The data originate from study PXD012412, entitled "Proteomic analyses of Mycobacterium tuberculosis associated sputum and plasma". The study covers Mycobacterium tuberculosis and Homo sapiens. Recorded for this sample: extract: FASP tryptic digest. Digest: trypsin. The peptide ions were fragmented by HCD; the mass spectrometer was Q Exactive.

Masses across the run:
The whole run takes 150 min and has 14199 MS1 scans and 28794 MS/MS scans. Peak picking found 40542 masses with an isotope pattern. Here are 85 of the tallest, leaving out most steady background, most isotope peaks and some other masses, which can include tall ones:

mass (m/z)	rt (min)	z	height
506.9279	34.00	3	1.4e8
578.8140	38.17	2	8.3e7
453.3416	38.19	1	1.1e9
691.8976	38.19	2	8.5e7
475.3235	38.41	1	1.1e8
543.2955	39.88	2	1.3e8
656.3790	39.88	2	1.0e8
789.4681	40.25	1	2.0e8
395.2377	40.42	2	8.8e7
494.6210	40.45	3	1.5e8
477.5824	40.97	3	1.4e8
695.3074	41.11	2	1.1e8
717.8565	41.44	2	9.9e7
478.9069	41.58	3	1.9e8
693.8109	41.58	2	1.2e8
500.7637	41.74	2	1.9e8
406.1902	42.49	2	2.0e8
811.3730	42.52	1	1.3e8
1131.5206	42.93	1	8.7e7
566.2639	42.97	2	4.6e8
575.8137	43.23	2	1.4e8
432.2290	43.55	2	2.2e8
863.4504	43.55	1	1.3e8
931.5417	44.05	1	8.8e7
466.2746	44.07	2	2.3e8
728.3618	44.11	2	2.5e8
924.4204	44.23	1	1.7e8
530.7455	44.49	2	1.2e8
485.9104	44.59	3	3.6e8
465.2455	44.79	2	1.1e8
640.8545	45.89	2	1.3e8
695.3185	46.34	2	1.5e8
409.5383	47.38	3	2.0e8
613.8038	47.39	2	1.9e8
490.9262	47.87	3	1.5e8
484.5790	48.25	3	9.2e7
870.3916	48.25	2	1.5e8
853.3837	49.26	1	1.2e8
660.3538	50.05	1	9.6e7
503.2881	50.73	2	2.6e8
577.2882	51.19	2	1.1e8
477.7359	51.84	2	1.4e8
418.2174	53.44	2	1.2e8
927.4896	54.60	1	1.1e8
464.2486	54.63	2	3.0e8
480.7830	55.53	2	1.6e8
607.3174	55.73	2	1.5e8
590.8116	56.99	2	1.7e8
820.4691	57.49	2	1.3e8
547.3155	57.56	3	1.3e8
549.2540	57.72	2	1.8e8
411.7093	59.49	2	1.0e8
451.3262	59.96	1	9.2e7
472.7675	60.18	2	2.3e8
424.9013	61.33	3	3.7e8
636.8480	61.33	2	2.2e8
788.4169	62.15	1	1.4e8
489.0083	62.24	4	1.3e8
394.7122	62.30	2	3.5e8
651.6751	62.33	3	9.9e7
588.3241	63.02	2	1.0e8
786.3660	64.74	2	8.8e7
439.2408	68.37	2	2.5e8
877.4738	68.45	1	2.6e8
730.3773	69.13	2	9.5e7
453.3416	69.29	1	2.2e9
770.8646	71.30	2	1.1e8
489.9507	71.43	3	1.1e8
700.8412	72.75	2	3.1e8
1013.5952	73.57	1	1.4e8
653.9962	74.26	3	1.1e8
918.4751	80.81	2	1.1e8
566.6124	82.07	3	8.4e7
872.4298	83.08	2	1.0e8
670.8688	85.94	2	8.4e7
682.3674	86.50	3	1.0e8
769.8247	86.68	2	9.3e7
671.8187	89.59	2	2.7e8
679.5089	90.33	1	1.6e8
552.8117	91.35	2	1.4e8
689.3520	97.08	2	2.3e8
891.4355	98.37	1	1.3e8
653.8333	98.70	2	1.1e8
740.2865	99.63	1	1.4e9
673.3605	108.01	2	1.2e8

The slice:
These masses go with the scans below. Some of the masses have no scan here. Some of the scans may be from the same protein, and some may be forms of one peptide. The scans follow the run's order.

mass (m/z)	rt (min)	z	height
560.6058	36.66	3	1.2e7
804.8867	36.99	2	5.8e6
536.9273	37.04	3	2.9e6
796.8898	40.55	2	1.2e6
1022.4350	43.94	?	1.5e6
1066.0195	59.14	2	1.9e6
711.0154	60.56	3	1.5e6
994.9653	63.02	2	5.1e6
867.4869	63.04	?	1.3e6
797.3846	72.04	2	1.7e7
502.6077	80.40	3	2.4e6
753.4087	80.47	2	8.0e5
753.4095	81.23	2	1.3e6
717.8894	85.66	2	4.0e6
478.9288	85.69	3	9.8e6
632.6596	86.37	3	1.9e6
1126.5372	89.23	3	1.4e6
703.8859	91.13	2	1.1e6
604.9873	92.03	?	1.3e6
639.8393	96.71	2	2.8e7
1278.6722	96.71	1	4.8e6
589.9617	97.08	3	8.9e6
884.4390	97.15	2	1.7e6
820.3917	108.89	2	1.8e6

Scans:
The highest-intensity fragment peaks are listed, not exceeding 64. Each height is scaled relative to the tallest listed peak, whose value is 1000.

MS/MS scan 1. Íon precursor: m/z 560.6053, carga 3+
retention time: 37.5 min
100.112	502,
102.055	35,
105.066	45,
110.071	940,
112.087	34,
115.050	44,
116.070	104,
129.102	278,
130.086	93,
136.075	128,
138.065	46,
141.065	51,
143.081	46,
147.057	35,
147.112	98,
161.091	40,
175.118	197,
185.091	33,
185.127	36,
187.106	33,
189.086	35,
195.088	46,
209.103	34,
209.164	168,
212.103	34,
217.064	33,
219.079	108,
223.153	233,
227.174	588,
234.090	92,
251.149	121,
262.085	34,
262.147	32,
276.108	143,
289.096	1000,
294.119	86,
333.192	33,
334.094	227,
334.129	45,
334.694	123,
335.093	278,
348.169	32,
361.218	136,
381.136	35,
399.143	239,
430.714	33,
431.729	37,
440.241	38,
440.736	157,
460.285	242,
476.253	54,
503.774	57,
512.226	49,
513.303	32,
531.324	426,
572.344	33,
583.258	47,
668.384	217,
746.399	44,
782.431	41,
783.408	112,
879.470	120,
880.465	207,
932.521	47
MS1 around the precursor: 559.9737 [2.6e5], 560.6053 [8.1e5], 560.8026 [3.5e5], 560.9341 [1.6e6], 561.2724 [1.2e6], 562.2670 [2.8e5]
Call: SC[+71.0371]HLAM[+15.9949]APNHAVVSR 0.70 or something else 0.30
Protein: Lactotransferrin (LTF, P02788), if the peptide is right
What each peak is:
Imm-H 110.07
Imm-R-NH3 112.09
y1+ 175.12
a2+ 234.09
b2+ 262.09
y2+ 262.15
y6++ 334.69
y3+ 361.22
b3-H2O+ 381.14
b3+ 399.14
y8-NH3++ 431.73
y8++ 440.24
y4+ 460.29
b4+ 512.23
y5+ 531.32
b5+ 583.26
y6+ 668.38
y7+ 782.43
y8+ 879.47

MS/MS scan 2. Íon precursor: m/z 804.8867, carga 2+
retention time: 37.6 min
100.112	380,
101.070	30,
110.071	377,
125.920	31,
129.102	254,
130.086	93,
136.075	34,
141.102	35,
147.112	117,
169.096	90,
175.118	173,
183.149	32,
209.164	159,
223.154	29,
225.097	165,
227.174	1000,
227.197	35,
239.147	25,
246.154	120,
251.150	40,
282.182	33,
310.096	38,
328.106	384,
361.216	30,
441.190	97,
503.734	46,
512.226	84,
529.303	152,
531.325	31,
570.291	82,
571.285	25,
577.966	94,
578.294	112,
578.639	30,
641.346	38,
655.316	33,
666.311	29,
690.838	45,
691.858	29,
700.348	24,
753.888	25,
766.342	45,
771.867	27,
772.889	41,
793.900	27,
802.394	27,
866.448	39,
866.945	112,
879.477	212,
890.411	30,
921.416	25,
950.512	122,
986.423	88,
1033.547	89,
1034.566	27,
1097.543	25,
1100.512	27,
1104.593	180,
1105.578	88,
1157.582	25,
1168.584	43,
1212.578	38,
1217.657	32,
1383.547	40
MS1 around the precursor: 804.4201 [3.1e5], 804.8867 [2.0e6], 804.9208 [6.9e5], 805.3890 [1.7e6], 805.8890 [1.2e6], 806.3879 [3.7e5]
Call: SCHLAM[+15.9949]APNHAVVSR 0.99
Protein: Lactotransferrin (LTF, P02788)
What each peak is:
Imm-H 110.07
y1+ 175.12
b3-H2O+ 310.10
b3+ 328.11
y3+ 361.22
b4+ 441.19
b5+ 512.23
y5+ 531.33
y12++ 641.35
p-CH4SO++ 772.89
y8+ 879.48
y9+ 950.51
y10-CH4SO+ 1033.55
y10+ 1097.54
y11-CH4SO+ 1104.59
y11+ 1168.58

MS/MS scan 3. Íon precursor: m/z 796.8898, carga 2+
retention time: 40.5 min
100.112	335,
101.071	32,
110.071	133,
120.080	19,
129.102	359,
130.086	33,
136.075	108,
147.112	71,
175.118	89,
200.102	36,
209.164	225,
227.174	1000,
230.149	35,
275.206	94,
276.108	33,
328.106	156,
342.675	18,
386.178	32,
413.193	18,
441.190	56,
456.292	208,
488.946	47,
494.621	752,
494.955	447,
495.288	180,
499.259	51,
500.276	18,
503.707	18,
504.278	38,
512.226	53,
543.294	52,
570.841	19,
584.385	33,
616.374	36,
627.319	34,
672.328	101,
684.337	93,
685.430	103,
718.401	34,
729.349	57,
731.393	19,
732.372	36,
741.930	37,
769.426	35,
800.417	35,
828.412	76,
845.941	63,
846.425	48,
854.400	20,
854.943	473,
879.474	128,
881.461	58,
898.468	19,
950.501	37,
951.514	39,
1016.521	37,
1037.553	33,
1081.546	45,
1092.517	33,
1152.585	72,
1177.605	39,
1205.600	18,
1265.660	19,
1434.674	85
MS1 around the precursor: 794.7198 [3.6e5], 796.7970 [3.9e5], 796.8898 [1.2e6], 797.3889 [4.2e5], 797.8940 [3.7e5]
Relative to scan 2, this peptide measures about 15.99 Da lighter. Recurring here: scan 2's b3+, b4+, b5+, y1+, y8+ and y9+. Shifted by that mass: that scan's y10+ to 1081.55, y11+ to 1152.59.
Call: SCHLAMAPNHAVVSR 0.90
Protein: Lactotransferrin (LTF, P02788)
What each peak is:
Imm-H 110.07
y1+ 175.12
b3+ 328.11
a4+ 413.19
b4+ 441.19
b5+ 512.23
y8+ 879.47
y9+ 950.50
y10+ 1081.55
y11+ 1152.59
y12+ 1265.66

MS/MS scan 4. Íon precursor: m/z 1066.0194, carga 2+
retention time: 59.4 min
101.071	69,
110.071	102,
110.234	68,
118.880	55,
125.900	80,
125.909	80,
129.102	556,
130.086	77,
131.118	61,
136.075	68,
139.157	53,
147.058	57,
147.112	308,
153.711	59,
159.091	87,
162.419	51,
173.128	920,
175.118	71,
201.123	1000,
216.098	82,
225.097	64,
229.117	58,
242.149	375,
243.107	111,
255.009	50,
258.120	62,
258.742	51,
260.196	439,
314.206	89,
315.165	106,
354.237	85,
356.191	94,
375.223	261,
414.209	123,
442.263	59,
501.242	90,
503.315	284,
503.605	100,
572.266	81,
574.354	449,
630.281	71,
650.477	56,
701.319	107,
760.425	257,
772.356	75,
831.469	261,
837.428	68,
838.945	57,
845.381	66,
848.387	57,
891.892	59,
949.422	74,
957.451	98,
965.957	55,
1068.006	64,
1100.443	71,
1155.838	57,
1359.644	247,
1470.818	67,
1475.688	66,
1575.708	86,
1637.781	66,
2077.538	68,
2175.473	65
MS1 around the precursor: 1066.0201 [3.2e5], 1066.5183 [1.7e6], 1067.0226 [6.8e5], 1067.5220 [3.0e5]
Call: TVLQNTDGNNNEAWAKDLK 0.99
Protein: Lactotransferrin (LTF, P02788)
What each peak is:
Imm-Q 101.07
y1-H2O+ 129.10
y1-NH3+ 130.09
y1+ 147.11
Imm-W 159.09
a2+ 173.13
b2+ 201.12
internal NT 216.10
internal DL 229.12
internal LQ 242.15
internal QN 243.11
internal AW 258.12
y2+ 260.20
b3+ 314.21
internal AKD 315.17
internal LQN 356.19
y3+ 375.22
b4+ 442.26
internal WAKD 501.24
y4+ 503.32
y5+ 574.35
y6+ 760.43
y7+ 831.47
y15++ 845.38
y17-NH3++ 957.45
y17++ 965.96
y12+ 1359.64
y14+ 1575.71

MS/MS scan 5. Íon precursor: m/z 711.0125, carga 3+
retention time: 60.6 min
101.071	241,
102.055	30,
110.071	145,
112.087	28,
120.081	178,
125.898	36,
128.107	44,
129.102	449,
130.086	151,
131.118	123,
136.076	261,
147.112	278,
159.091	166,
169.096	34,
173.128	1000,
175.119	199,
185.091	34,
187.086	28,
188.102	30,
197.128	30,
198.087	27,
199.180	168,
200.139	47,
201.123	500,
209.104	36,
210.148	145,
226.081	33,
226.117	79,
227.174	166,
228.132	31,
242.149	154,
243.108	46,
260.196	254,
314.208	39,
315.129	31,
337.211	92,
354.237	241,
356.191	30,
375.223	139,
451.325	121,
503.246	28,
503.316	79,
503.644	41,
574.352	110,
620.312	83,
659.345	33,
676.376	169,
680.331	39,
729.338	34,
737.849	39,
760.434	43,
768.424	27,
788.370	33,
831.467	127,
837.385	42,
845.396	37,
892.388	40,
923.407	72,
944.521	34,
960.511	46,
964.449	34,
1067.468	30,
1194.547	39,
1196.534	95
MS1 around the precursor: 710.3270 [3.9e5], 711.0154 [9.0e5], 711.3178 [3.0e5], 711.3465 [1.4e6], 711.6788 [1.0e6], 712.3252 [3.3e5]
The same neutral mass as scan 4, in a different charge state. The peaks in common include that scan's y1+, y2+, y3+, y4+, y5+, y6+, y7+ and y15++.
Call: TVLQNTDGNNNEAWAKDLK 0.99
Protein: Lactotransferrin (LTF, P02788)
What each peak is:
Imm-Q 101.07
Imm-E 102.06
y1-H2O+ 129.10
y1-NH3+ 130.09
y1+ 147.11
Imm-W 159.09
a2+ 173.13
internal AK 200.14
b2+ 201.12
internal LQ 242.15
internal QN 243.11
y2+ 260.20
b3+ 314.21
internal NEA 315.13
internal LQN 356.19
y3+ 375.22
y4+ 503.32
y5+ 574.35
y12++ 680.33
y13-NH3++ 729.34
y13++ 737.85
y6+ 760.43
y14++ 788.37
y7+ 831.47
y15++ 845.40
y8+ 960.51

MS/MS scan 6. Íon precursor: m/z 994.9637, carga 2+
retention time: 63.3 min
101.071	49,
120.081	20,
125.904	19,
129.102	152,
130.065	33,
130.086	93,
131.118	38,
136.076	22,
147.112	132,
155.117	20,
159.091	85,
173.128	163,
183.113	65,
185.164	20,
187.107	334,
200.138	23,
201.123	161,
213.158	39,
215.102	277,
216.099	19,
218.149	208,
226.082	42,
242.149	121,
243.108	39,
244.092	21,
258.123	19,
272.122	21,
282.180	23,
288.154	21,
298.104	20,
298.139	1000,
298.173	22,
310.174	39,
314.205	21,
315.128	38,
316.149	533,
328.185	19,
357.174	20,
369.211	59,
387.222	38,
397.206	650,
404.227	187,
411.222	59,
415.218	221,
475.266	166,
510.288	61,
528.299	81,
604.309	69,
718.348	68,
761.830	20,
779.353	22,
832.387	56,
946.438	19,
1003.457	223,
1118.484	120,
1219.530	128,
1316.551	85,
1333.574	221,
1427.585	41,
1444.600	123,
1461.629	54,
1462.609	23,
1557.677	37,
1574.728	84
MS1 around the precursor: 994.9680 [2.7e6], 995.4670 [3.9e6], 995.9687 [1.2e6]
Call: DVTVLQNTDGNNNEAWAK 0.99
Protein: Lactotransferrin (LTF, P02788)
What each peak is:
Imm-Q 101.07
y1-H2O+ 129.10
y1-NH3+ 130.09
y1+ 147.11
Imm-W 159.09
internal VL-CO 185.16
a2+ 187.11
y2-H2O+ 200.14
y2-NH3+ 201.12
internal VL 213.16
b2+ 215.10
internal NT 216.10
y2+ 218.15
internal NE-H2O 226.08
internal LQ 242.15
internal QN 243.11
internal NE 244.09
internal AW 258.12
a3+ 288.15
b3-H2O+ 298.14
internal TVL 314.21
internal NEA 315.13
b3+ 316.15
a4+ 387.22
b4-H2O+ 397.21
y3+ 404.23
b4+ 415.22
y4+ 475.27
b5-H2O+ 510.29
b5+ 528.30
y5+ 604.31
y6+ 718.35
y14-NH3++ 779.35
y7+ 832.39
y8+ 946.44
y9+ 1003.46
y10+ 1118.48
y11+ 1219.53
y12-NH3+ 1316.55
y12+ 1333.57
y13-NH3+ 1444.60
y13+ 1461.63
y14-NH3+ 1557.68

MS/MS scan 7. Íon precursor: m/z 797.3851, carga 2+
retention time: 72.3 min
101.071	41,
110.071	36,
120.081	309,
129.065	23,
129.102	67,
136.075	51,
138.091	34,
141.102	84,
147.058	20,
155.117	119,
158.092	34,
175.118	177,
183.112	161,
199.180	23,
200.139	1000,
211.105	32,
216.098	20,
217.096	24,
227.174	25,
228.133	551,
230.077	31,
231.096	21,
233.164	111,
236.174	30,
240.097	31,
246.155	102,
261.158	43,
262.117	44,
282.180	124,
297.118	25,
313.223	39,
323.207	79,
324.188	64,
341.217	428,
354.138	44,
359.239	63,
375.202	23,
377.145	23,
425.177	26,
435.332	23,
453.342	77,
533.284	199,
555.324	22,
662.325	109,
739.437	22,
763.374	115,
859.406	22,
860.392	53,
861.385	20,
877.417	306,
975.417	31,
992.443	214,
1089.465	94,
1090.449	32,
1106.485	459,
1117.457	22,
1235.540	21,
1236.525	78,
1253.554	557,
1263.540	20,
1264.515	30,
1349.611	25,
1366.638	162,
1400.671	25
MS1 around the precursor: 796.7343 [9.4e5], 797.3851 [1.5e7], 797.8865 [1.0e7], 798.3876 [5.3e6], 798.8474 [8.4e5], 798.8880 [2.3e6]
Call: NLLFNDNTEC[+71.0371]LAR 0.90
Protein: Lactotransferrin (LTF, P02788)
What each peak is:
Imm-F 120.08
y1-NH3+ 158.09
y1+ 175.12
internal LL-CO 199.18
a2+ 200.14
b2-NH3+ 211.11
internal NT 216.10
internal LL 227.17
b2+ 228.13
internal ND 230.08
internal TE 231.10
internal LF-CO 233.16
y2+ 246.16
internal LF 261.16
internal FN 262.12
a3+ 313.22
b3-H2O+ 323.21
b3-NH3+ 324.19
b3+ 341.22
y3+ 359.24
internal LFN 375.20
internal FND 377.15
y4+ 533.28
y5+ 662.33
y6+ 763.37
y7-H2O+ 859.41
y7-NH3+ 860.39
y7+ 877.42
y8-NH3+ 975.42
y8+ 992.44
y9-NH3+ 1089.47
y9+ 1106.49
b10+ 1235.54
y10-NH3+ 1236.53
y10+ 1253.55
y11-NH3+ 1349.61
y11+ 1366.64

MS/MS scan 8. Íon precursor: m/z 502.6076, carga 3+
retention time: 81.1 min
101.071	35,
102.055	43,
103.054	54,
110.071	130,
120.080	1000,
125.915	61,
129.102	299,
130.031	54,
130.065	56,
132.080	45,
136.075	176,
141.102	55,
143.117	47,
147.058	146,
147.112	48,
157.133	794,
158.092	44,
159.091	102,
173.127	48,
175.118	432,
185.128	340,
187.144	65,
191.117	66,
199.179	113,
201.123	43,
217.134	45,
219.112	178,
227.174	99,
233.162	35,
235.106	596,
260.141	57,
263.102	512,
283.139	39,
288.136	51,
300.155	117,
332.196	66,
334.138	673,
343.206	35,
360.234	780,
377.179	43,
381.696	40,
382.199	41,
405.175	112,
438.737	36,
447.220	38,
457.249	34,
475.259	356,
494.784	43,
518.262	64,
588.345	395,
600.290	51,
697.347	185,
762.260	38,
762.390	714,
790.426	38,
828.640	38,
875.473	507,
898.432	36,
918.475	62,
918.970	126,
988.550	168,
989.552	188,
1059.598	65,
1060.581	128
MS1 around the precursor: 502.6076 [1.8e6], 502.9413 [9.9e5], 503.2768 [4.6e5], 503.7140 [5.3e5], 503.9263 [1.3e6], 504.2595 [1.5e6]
Call: LADFALLC[+71.0371]LDGKR 0.90
Protein: Lactotransferrin (LTF, P02788)
What each peak is:
Imm-F 120.08
a2+ 157.13
y1-NH3+ 158.09
y1+ 175.12
b2+ 185.13
internal FA-CO 191.12
internal LL-CO 199.18
internal FA 219.11
internal LL 227.17
internal DF-CO 235.11
internal LC[+71.0371]-CO 260.14
internal DF 263.10
internal LC[+71.0371] 288.14
b3+ 300.16
internal FAL 332.20
internal ADF 334.14
y3-NH3+ 343.21
y3+ 360.23
y6++ 381.70
internal ADFA 405.18
b4+ 447.22
y4-H2O+ 457.25
y4+ 475.26
y8++ 494.78
b5+ 518.26
y5+ 588.35
y6+ 762.39
y7+ 875.47
b8+ 918.48
y8+ 988.55
y8+ iso1 989.55
y9+ 1059.60

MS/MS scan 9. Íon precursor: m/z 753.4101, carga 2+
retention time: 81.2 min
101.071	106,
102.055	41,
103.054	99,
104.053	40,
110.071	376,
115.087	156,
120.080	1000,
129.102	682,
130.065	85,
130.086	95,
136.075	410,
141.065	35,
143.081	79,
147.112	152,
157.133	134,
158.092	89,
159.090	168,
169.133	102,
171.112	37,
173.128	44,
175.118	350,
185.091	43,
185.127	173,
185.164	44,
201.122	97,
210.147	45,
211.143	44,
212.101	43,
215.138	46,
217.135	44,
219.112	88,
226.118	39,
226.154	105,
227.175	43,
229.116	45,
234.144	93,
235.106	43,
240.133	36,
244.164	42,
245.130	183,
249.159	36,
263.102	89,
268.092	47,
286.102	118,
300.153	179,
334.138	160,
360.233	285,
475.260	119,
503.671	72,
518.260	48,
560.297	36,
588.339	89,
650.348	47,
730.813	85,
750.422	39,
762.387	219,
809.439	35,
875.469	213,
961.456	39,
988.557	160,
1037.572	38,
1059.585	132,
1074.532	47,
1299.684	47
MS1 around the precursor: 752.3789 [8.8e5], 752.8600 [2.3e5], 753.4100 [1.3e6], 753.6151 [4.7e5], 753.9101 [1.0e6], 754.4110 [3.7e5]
The same neutral mass as scan 8, in a different charge state and at about the same time. Shared peaks include that scan's y1+, y3+, y4+, y5+, y6+, y7+, y8+ and y9+.
Call: LADFALLC[+71.0371]LDGKR 0.90
Protein: Lactotransferrin (LTF, P02788)
What each peak is:
Imm-F 120.08
a2+ 157.13
y1-NH3+ 158.09
y1+ 175.12
b2+ 185.13
internal LD-CO 201.12
internal FA 219.11
internal LL 227.18
internal LD 229.12
internal DF-CO 235.11
internal DF 263.10
b3+ 300.15
internal ADF 334.14
y3+ 360.23
y4+ 475.26
b5+ 518.26
y5+ 588.34
y6+ 762.39
y7+ 875.47
y8+ 988.56
y9+ 1059.59

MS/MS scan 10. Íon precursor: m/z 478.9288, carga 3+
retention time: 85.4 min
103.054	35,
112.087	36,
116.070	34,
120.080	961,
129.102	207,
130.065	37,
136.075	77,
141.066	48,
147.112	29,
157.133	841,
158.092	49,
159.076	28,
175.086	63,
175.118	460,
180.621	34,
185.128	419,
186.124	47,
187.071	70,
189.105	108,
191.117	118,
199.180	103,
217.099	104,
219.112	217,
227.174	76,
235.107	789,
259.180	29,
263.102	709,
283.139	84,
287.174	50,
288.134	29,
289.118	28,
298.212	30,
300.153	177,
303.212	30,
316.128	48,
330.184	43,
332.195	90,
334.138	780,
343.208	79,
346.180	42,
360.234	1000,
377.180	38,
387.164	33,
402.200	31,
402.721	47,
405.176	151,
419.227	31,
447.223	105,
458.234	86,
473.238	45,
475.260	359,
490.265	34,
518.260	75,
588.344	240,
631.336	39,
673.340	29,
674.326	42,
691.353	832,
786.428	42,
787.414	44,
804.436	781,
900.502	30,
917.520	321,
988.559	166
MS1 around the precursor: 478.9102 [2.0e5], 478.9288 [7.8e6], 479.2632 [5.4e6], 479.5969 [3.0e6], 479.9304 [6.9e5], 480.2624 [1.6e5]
Against scan 8, the neutral mass is about 71.04 Da lighter. Shared peaks include that scan's b2+, b3+, b4+, b5+, y1+, y3+, y4+ and y5+. Moved by the same mass, divided by the ion's charge: that scan's y6+ to 691.35, y6++ to 346.18, y7+ to 804.44, y8+ to 917.52, y9+ to 988.56.
Call: LADFALLCLDGKR 0.99
Protein: Lactotransferrin (LTF, P02788)
What each peak is:
Imm-R-NH3 112.09
Imm-F 120.08
a2+ 157.13
y1-NH3+ 158.09
internal AD-CO 159.08
y1+ 175.12
y3++ 180.62
b2+ 185.13
internal GK 186.12
internal AD 187.07
internal LC-CO 189.11
internal FA-CO 191.12
internal LL-CO 199.18
internal LC 217.10
internal FA 219.11
internal LL 227.17
internal DF-CO 235.11
internal DF 263.10
internal ALL 298.21
b3+ 300.15
y2+ 303.21
internal LLC 330.18
internal FAL 332.20
internal ADF 334.14
y3-NH3+ 343.21
y6++ 346.18
y3+ 360.23
y7++ 402.72
internal ADFA 405.18
a4+ 419.23
b4+ 447.22
y4-NH3+ 458.23
y4+ 475.26
a5+ 490.27
b5+ 518.26
y5+ 588.34
y6-H2O+ 673.34
y6-NH3+ 674.33
y6+ 691.35
y7-H2O+ 786.43
y7-NH3+ 787.41
y7+ 804.44
y8+ 917.52
y9+ 988.56

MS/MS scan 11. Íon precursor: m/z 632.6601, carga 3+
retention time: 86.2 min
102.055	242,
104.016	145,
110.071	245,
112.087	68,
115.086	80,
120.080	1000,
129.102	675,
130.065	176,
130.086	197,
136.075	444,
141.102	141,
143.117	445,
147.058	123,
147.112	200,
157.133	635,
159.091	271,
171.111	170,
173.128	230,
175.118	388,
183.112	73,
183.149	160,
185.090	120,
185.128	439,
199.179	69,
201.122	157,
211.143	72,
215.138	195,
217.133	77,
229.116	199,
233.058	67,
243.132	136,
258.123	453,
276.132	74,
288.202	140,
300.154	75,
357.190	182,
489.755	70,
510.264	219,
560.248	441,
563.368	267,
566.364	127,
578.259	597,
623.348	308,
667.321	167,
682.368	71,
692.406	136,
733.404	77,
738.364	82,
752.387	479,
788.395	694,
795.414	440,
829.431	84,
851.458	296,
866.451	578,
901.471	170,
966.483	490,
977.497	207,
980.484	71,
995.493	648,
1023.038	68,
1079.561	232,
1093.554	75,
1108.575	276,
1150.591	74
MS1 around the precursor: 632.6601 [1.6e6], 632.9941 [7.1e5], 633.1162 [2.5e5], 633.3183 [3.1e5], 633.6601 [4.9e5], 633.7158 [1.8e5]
Call: KC[+71.0371]STSPLLEACEFLRK 0.70 or something else 0.30
Protein: Lactotransferrin (LTF, P02788), if the peptide is right
What each peak is:
Imm-E 102.06
Imm-R-NH3 112.09
Imm-F 120.08
y1-H2O+ 129.10
y1-NH3+ 130.09
y1+ 147.11
b5-H2O+ 560.25
y4+ 563.37
b5+ 578.26
y5+ 692.41
b7+ 788.40
y6+ 795.41
y7+ 866.45
b8+ 901.47
y8+ 995.49
y9+ 1108.58

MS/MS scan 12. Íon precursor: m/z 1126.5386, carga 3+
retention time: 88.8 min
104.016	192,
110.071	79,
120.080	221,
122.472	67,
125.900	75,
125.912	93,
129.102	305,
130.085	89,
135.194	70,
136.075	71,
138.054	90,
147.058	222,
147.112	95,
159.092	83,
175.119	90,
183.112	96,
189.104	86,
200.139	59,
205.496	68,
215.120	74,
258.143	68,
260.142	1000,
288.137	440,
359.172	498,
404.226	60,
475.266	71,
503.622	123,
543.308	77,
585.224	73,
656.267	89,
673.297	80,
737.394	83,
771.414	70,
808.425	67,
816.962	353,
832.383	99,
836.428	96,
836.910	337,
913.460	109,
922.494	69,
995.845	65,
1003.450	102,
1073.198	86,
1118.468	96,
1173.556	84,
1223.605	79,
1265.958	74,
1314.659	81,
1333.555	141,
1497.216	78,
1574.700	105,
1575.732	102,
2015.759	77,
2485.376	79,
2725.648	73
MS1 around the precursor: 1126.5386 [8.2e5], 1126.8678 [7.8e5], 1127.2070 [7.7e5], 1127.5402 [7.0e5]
Call: C[+71.0371]LAENAGDVAFVKDVTVLQNTDGNNNEAWAK 0.40 or something else 0.60
Protein: Lactotransferrin (LTF, P02788), if the peptide is right
What each peak is:
Imm-F 120.08
y1-H2O+ 129.10
y1-NH3+ 130.09
a1+ 147.06
y1+ 147.11
Imm-W 159.09
y2-H2O+ 200.14
a2+ 260.14
b2+ 288.14
b3+ 359.17
y3+ 404.23
y4+ 475.27
b5-NH3+ 585.22
b6-NH3+ 656.27
b6+ 673.30
y7+ 832.38
y9+ 1003.45
y10+ 1118.47
y21-NH3++ 1173.56
y12+ 1333.56
y14+ 1574.70

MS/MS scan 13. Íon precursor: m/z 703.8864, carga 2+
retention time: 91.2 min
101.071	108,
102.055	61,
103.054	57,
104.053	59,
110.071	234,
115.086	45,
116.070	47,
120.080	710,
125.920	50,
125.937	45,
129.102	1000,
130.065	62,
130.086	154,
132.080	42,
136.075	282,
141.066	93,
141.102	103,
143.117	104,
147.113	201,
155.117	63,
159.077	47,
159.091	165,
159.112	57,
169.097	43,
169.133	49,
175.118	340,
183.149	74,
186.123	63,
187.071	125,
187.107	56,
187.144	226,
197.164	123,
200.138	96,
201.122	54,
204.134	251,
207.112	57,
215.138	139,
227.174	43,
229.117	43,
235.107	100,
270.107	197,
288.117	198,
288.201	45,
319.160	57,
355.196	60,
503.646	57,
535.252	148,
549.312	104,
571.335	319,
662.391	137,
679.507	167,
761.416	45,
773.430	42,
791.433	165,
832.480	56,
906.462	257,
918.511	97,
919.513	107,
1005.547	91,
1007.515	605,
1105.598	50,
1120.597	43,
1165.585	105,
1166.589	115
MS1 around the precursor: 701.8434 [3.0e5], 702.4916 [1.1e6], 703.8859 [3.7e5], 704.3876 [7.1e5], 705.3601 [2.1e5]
Call: KLADFALLCLDGK 0.95
Protein: Lactotransferrin (LTF, P02788)
What each peak is:
Imm-F 120.08
y1-H2O+ 129.10
y1-NH3+ 130.09
y1+ 147.11
y2-H2O+ 186.12
y2-NH3+ 187.11
y2+ 204.13
y3+ 319.16
y5+ 535.25
y7+ 761.42
y11+ 1165.59
y11+ iso1 1166.59

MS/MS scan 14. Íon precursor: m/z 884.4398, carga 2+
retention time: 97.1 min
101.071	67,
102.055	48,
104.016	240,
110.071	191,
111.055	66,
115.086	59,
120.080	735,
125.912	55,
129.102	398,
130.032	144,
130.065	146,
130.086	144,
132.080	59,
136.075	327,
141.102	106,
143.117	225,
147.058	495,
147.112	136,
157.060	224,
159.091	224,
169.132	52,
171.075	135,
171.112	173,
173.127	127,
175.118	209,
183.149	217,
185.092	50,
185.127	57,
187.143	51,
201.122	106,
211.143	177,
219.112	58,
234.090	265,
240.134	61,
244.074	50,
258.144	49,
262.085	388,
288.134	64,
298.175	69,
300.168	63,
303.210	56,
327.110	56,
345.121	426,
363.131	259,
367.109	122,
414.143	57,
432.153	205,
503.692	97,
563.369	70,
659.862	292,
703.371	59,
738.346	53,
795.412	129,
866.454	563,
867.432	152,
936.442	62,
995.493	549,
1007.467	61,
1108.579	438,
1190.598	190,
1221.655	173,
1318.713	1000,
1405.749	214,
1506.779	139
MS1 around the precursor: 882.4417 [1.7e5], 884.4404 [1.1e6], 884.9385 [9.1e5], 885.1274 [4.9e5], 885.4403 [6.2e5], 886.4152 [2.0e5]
Call: C[+71.0371]STSPLLEACEFLRK 0.70 or something else 0.30
Protein: Lactotransferrin (LTF, P02788), if the peptide is right
What each peak is:
Imm-E 102.06
Imm-F 120.08
y1-H2O+ 129.10
y1-NH3+ 130.09
a1+ 147.06
y1+ 147.11
internal PL-CO 183.15
internal SP 185.09
internal PL 211.14
a2+ 234.09
b2-H2O+ 244.07
b2+ 262.09
internal SPL 298.18
y2+ 303.21
b3-H2O+ 345.12
b3+ 363.13
b4-H2O+ 432.15
y4+ 563.37
y11++ 659.86
y12++ 703.37
y6+ 795.41
y7+ 866.45
y8+ 995.49
y9+ 1108.58
y10+ 1221.66
y11+ 1318.71
y12+ 1405.75
y13+ 1506.78

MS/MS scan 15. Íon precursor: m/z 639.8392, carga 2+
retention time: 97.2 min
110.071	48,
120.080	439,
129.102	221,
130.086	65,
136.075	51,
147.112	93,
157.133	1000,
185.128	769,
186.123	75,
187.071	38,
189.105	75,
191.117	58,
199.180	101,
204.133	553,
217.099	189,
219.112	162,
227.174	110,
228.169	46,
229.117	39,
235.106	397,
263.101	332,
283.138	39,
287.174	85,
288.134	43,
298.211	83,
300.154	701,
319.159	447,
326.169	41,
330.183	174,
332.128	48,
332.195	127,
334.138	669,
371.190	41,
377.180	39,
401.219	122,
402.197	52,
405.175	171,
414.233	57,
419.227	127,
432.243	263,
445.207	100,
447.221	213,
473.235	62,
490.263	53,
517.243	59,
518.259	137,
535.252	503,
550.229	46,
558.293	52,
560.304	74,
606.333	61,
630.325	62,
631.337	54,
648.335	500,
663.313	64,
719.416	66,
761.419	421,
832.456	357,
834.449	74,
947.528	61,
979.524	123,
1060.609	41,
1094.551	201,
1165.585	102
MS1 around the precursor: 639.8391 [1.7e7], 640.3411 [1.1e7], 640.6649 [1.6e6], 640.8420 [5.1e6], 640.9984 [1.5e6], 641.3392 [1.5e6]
Relative to scan 13, the neutral mass is about 128.09 Da lighter. Recurring here: that scan's y1+, y2+, y3+, y5+, y7+ and y11+.
Call: LADFALLCLDGK 0.99
Protein: Lactotransferrin (LTF, P02788)
What each peak is:
Imm-F 120.08
y1-H2O+ 129.10
y1-NH3+ 130.09
y1+ 147.11
a2+ 157.13
b2+ 185.13
y2-H2O+ 186.12
internal AD 187.07
internal LC-CO 189.11
internal FA-CO 191.12
internal LL-CO 199.18
y2+ 204.13
internal LC 217.10
internal FA 219.11
internal LL 227.17
internal LD 229.12
internal DF-CO 235.11
internal DF 263.10
internal ALL 298.21
b3+ 300.15
y3+ 319.16
internal LLC 330.18
internal CLD 332.13
internal FAL 332.20
internal ADF 334.14
internal ALLC 401.22
internal ADFA 405.18
y4-H2O+ 414.23
a4+ 419.23
y4+ 432.24
internal LCLD 445.21
b4+ 447.22
y9++ 490.26
y5-H2O+ 517.24
b5+ 518.26
y5+ 535.25
y6-H2O+ 630.33
b6+ 631.34
y6+ 648.34
y7+ 761.42
y8+ 832.46
y9+ 979.52
y10+ 1094.55
y11+ 1165.59

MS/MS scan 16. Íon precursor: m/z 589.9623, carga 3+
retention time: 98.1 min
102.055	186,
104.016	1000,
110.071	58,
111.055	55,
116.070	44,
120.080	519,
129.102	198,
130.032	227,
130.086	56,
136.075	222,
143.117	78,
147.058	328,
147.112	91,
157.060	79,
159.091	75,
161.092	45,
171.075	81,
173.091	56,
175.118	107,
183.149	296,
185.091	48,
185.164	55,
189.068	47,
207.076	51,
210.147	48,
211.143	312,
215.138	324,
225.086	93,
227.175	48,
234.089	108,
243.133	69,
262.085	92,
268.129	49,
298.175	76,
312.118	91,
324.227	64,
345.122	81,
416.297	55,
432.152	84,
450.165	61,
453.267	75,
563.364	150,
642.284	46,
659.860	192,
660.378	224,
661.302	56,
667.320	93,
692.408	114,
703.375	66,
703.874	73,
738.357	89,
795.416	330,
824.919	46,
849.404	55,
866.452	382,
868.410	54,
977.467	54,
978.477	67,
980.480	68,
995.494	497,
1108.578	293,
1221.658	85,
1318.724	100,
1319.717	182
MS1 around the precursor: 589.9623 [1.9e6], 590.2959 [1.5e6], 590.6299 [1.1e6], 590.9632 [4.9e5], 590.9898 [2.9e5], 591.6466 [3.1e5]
Call: C[+71.0371]STSPLLEACEFLRK 0.70 or something else 0.30
Protein: Lactotransferrin (LTF, P02788), if the peptide is right
What each peak is:
Imm-E 102.06
Imm-F 120.08
y1-H2O+ 129.10
y1-NH3+ 130.09
a1+ 147.06
y1+ 147.11
internal PL-CO 183.15
internal SP 185.09
internal PL 211.14
internal LE-CO 215.14
internal LL 227.18
a2+ 234.09
internal LE 243.13
b2+ 262.09
internal SPL 298.18
internal PLL 324.23
b3-H2O+ 345.12
y3+ 416.30
b4-H2O+ 432.15
b4+ 450.17
internal PLLE 453.27
y4+ 563.36
b6-H2O+ 642.28
y11++ 659.86
y5+ 692.41
y12++ 703.38
y12++ iso1 703.87
y6+ 795.42
y7+ 866.45
y8-NH3+ 978.48
y8+ 995.49
y9+ 1108.58
y10+ 1221.66
y11+ 1318.72

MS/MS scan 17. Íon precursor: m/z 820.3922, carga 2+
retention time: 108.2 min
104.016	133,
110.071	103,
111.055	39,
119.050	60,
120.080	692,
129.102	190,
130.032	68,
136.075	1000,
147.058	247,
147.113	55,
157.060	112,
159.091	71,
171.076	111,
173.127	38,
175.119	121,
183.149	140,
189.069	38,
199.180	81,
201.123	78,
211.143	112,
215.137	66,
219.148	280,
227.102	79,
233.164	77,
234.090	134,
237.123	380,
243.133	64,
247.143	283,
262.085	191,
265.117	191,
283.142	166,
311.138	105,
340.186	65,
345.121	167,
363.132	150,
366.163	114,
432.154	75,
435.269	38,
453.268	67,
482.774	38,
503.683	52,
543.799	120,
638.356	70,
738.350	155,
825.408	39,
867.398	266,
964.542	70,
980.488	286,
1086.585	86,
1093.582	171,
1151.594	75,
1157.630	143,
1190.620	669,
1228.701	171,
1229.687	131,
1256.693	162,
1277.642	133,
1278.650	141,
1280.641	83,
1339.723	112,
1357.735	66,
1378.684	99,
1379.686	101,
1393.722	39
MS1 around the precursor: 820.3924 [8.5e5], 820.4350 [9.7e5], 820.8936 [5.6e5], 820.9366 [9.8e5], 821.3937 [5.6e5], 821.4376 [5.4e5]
Call: C[+71.0371]STSPLLEACEFLR 0.70 or something else 0.30
Protein: Lactotransferrin (LTF, P02788), if the peptide is right
What each peak is:
Imm-F 120.08
a1+ 147.06
y1+ 175.12
a2+ 234.09
b2+ 262.09
b3-H2O+ 345.12
b3+ 363.13
b4-H2O+ 432.15
y3+ 435.27
internal PLLE 453.27
y6+ 738.35
y7+ 867.40
y8+ 980.49
y9+ 1093.58
y10+ 1190.62
y11+ 1277.64
y11+ iso1 1278.65
y12+ 1378.68
y12+ iso1 1379.69

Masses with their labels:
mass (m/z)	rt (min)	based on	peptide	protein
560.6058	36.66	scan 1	SC[+71.0371]HLAM[+15.9949]APNHAVVSR (uncertain)	LTF, if the peptide is right
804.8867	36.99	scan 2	SCHLAM[+15.9949]APNHAVVSR	LTF
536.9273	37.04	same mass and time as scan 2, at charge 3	SCHLAM[+15.9949]APNHAVVSR	LTF
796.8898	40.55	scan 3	SCHLAMAPNHAVVSR	LTF
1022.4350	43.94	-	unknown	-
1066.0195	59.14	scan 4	TVLQNTDGNNNEAWAKDLK	LTF
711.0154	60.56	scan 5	TVLQNTDGNNNEAWAKDLK	LTF
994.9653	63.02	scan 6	DVTVLQNTDGNNNEAWAK	LTF
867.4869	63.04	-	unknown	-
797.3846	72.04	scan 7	NLLFNDNTEC[+71.0371]LAR	LTF
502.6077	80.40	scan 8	LADFALLC[+71.0371]LDGKR	LTF
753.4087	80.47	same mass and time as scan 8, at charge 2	LADFALLC[+71.0371]LDGKR	LTF
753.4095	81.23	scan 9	LADFALLC[+71.0371]LDGKR	LTF
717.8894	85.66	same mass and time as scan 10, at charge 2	LADFALLCLDGKR	LTF
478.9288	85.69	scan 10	LADFALLCLDGKR	LTF
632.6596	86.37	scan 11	KC[+71.0371]STSPLLEACEFLRK (uncertain)	LTF, if the peptide is right
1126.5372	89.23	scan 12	C[+71.0371]LAENAGDVAFVKDVTVLQNTDGNNNEAWAK (only a guess)	LTF, if the peptide is right
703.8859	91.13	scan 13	KLADFALLCLDGK	LTF
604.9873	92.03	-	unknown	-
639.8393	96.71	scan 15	LADFALLCLDGK	LTF
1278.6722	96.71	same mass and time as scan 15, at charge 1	LADFALLCLDGK	LTF
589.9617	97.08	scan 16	C[+71.0371]STSPLLEACEFLRK (uncertain)	LTF, if the peptide is right
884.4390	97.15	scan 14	C[+71.0371]STSPLLEACEFLRK (uncertain)	LTF, if the peptide is right
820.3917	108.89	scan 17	C[+71.0371]STSPLLEACEFLR (uncertain)	LTF, if the peptide is right

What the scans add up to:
- Scans 2, 3, 4, 5, 6, 7, 8, 9, 10, 13 and 15: 7 peptides of Lactotransferrin (LTF, P02788). These scans cover residues 566-599, 607-621 and 659-671 of its 710 residues. Scans 1, 11, 12, 14, 16 and 17 may belong here too.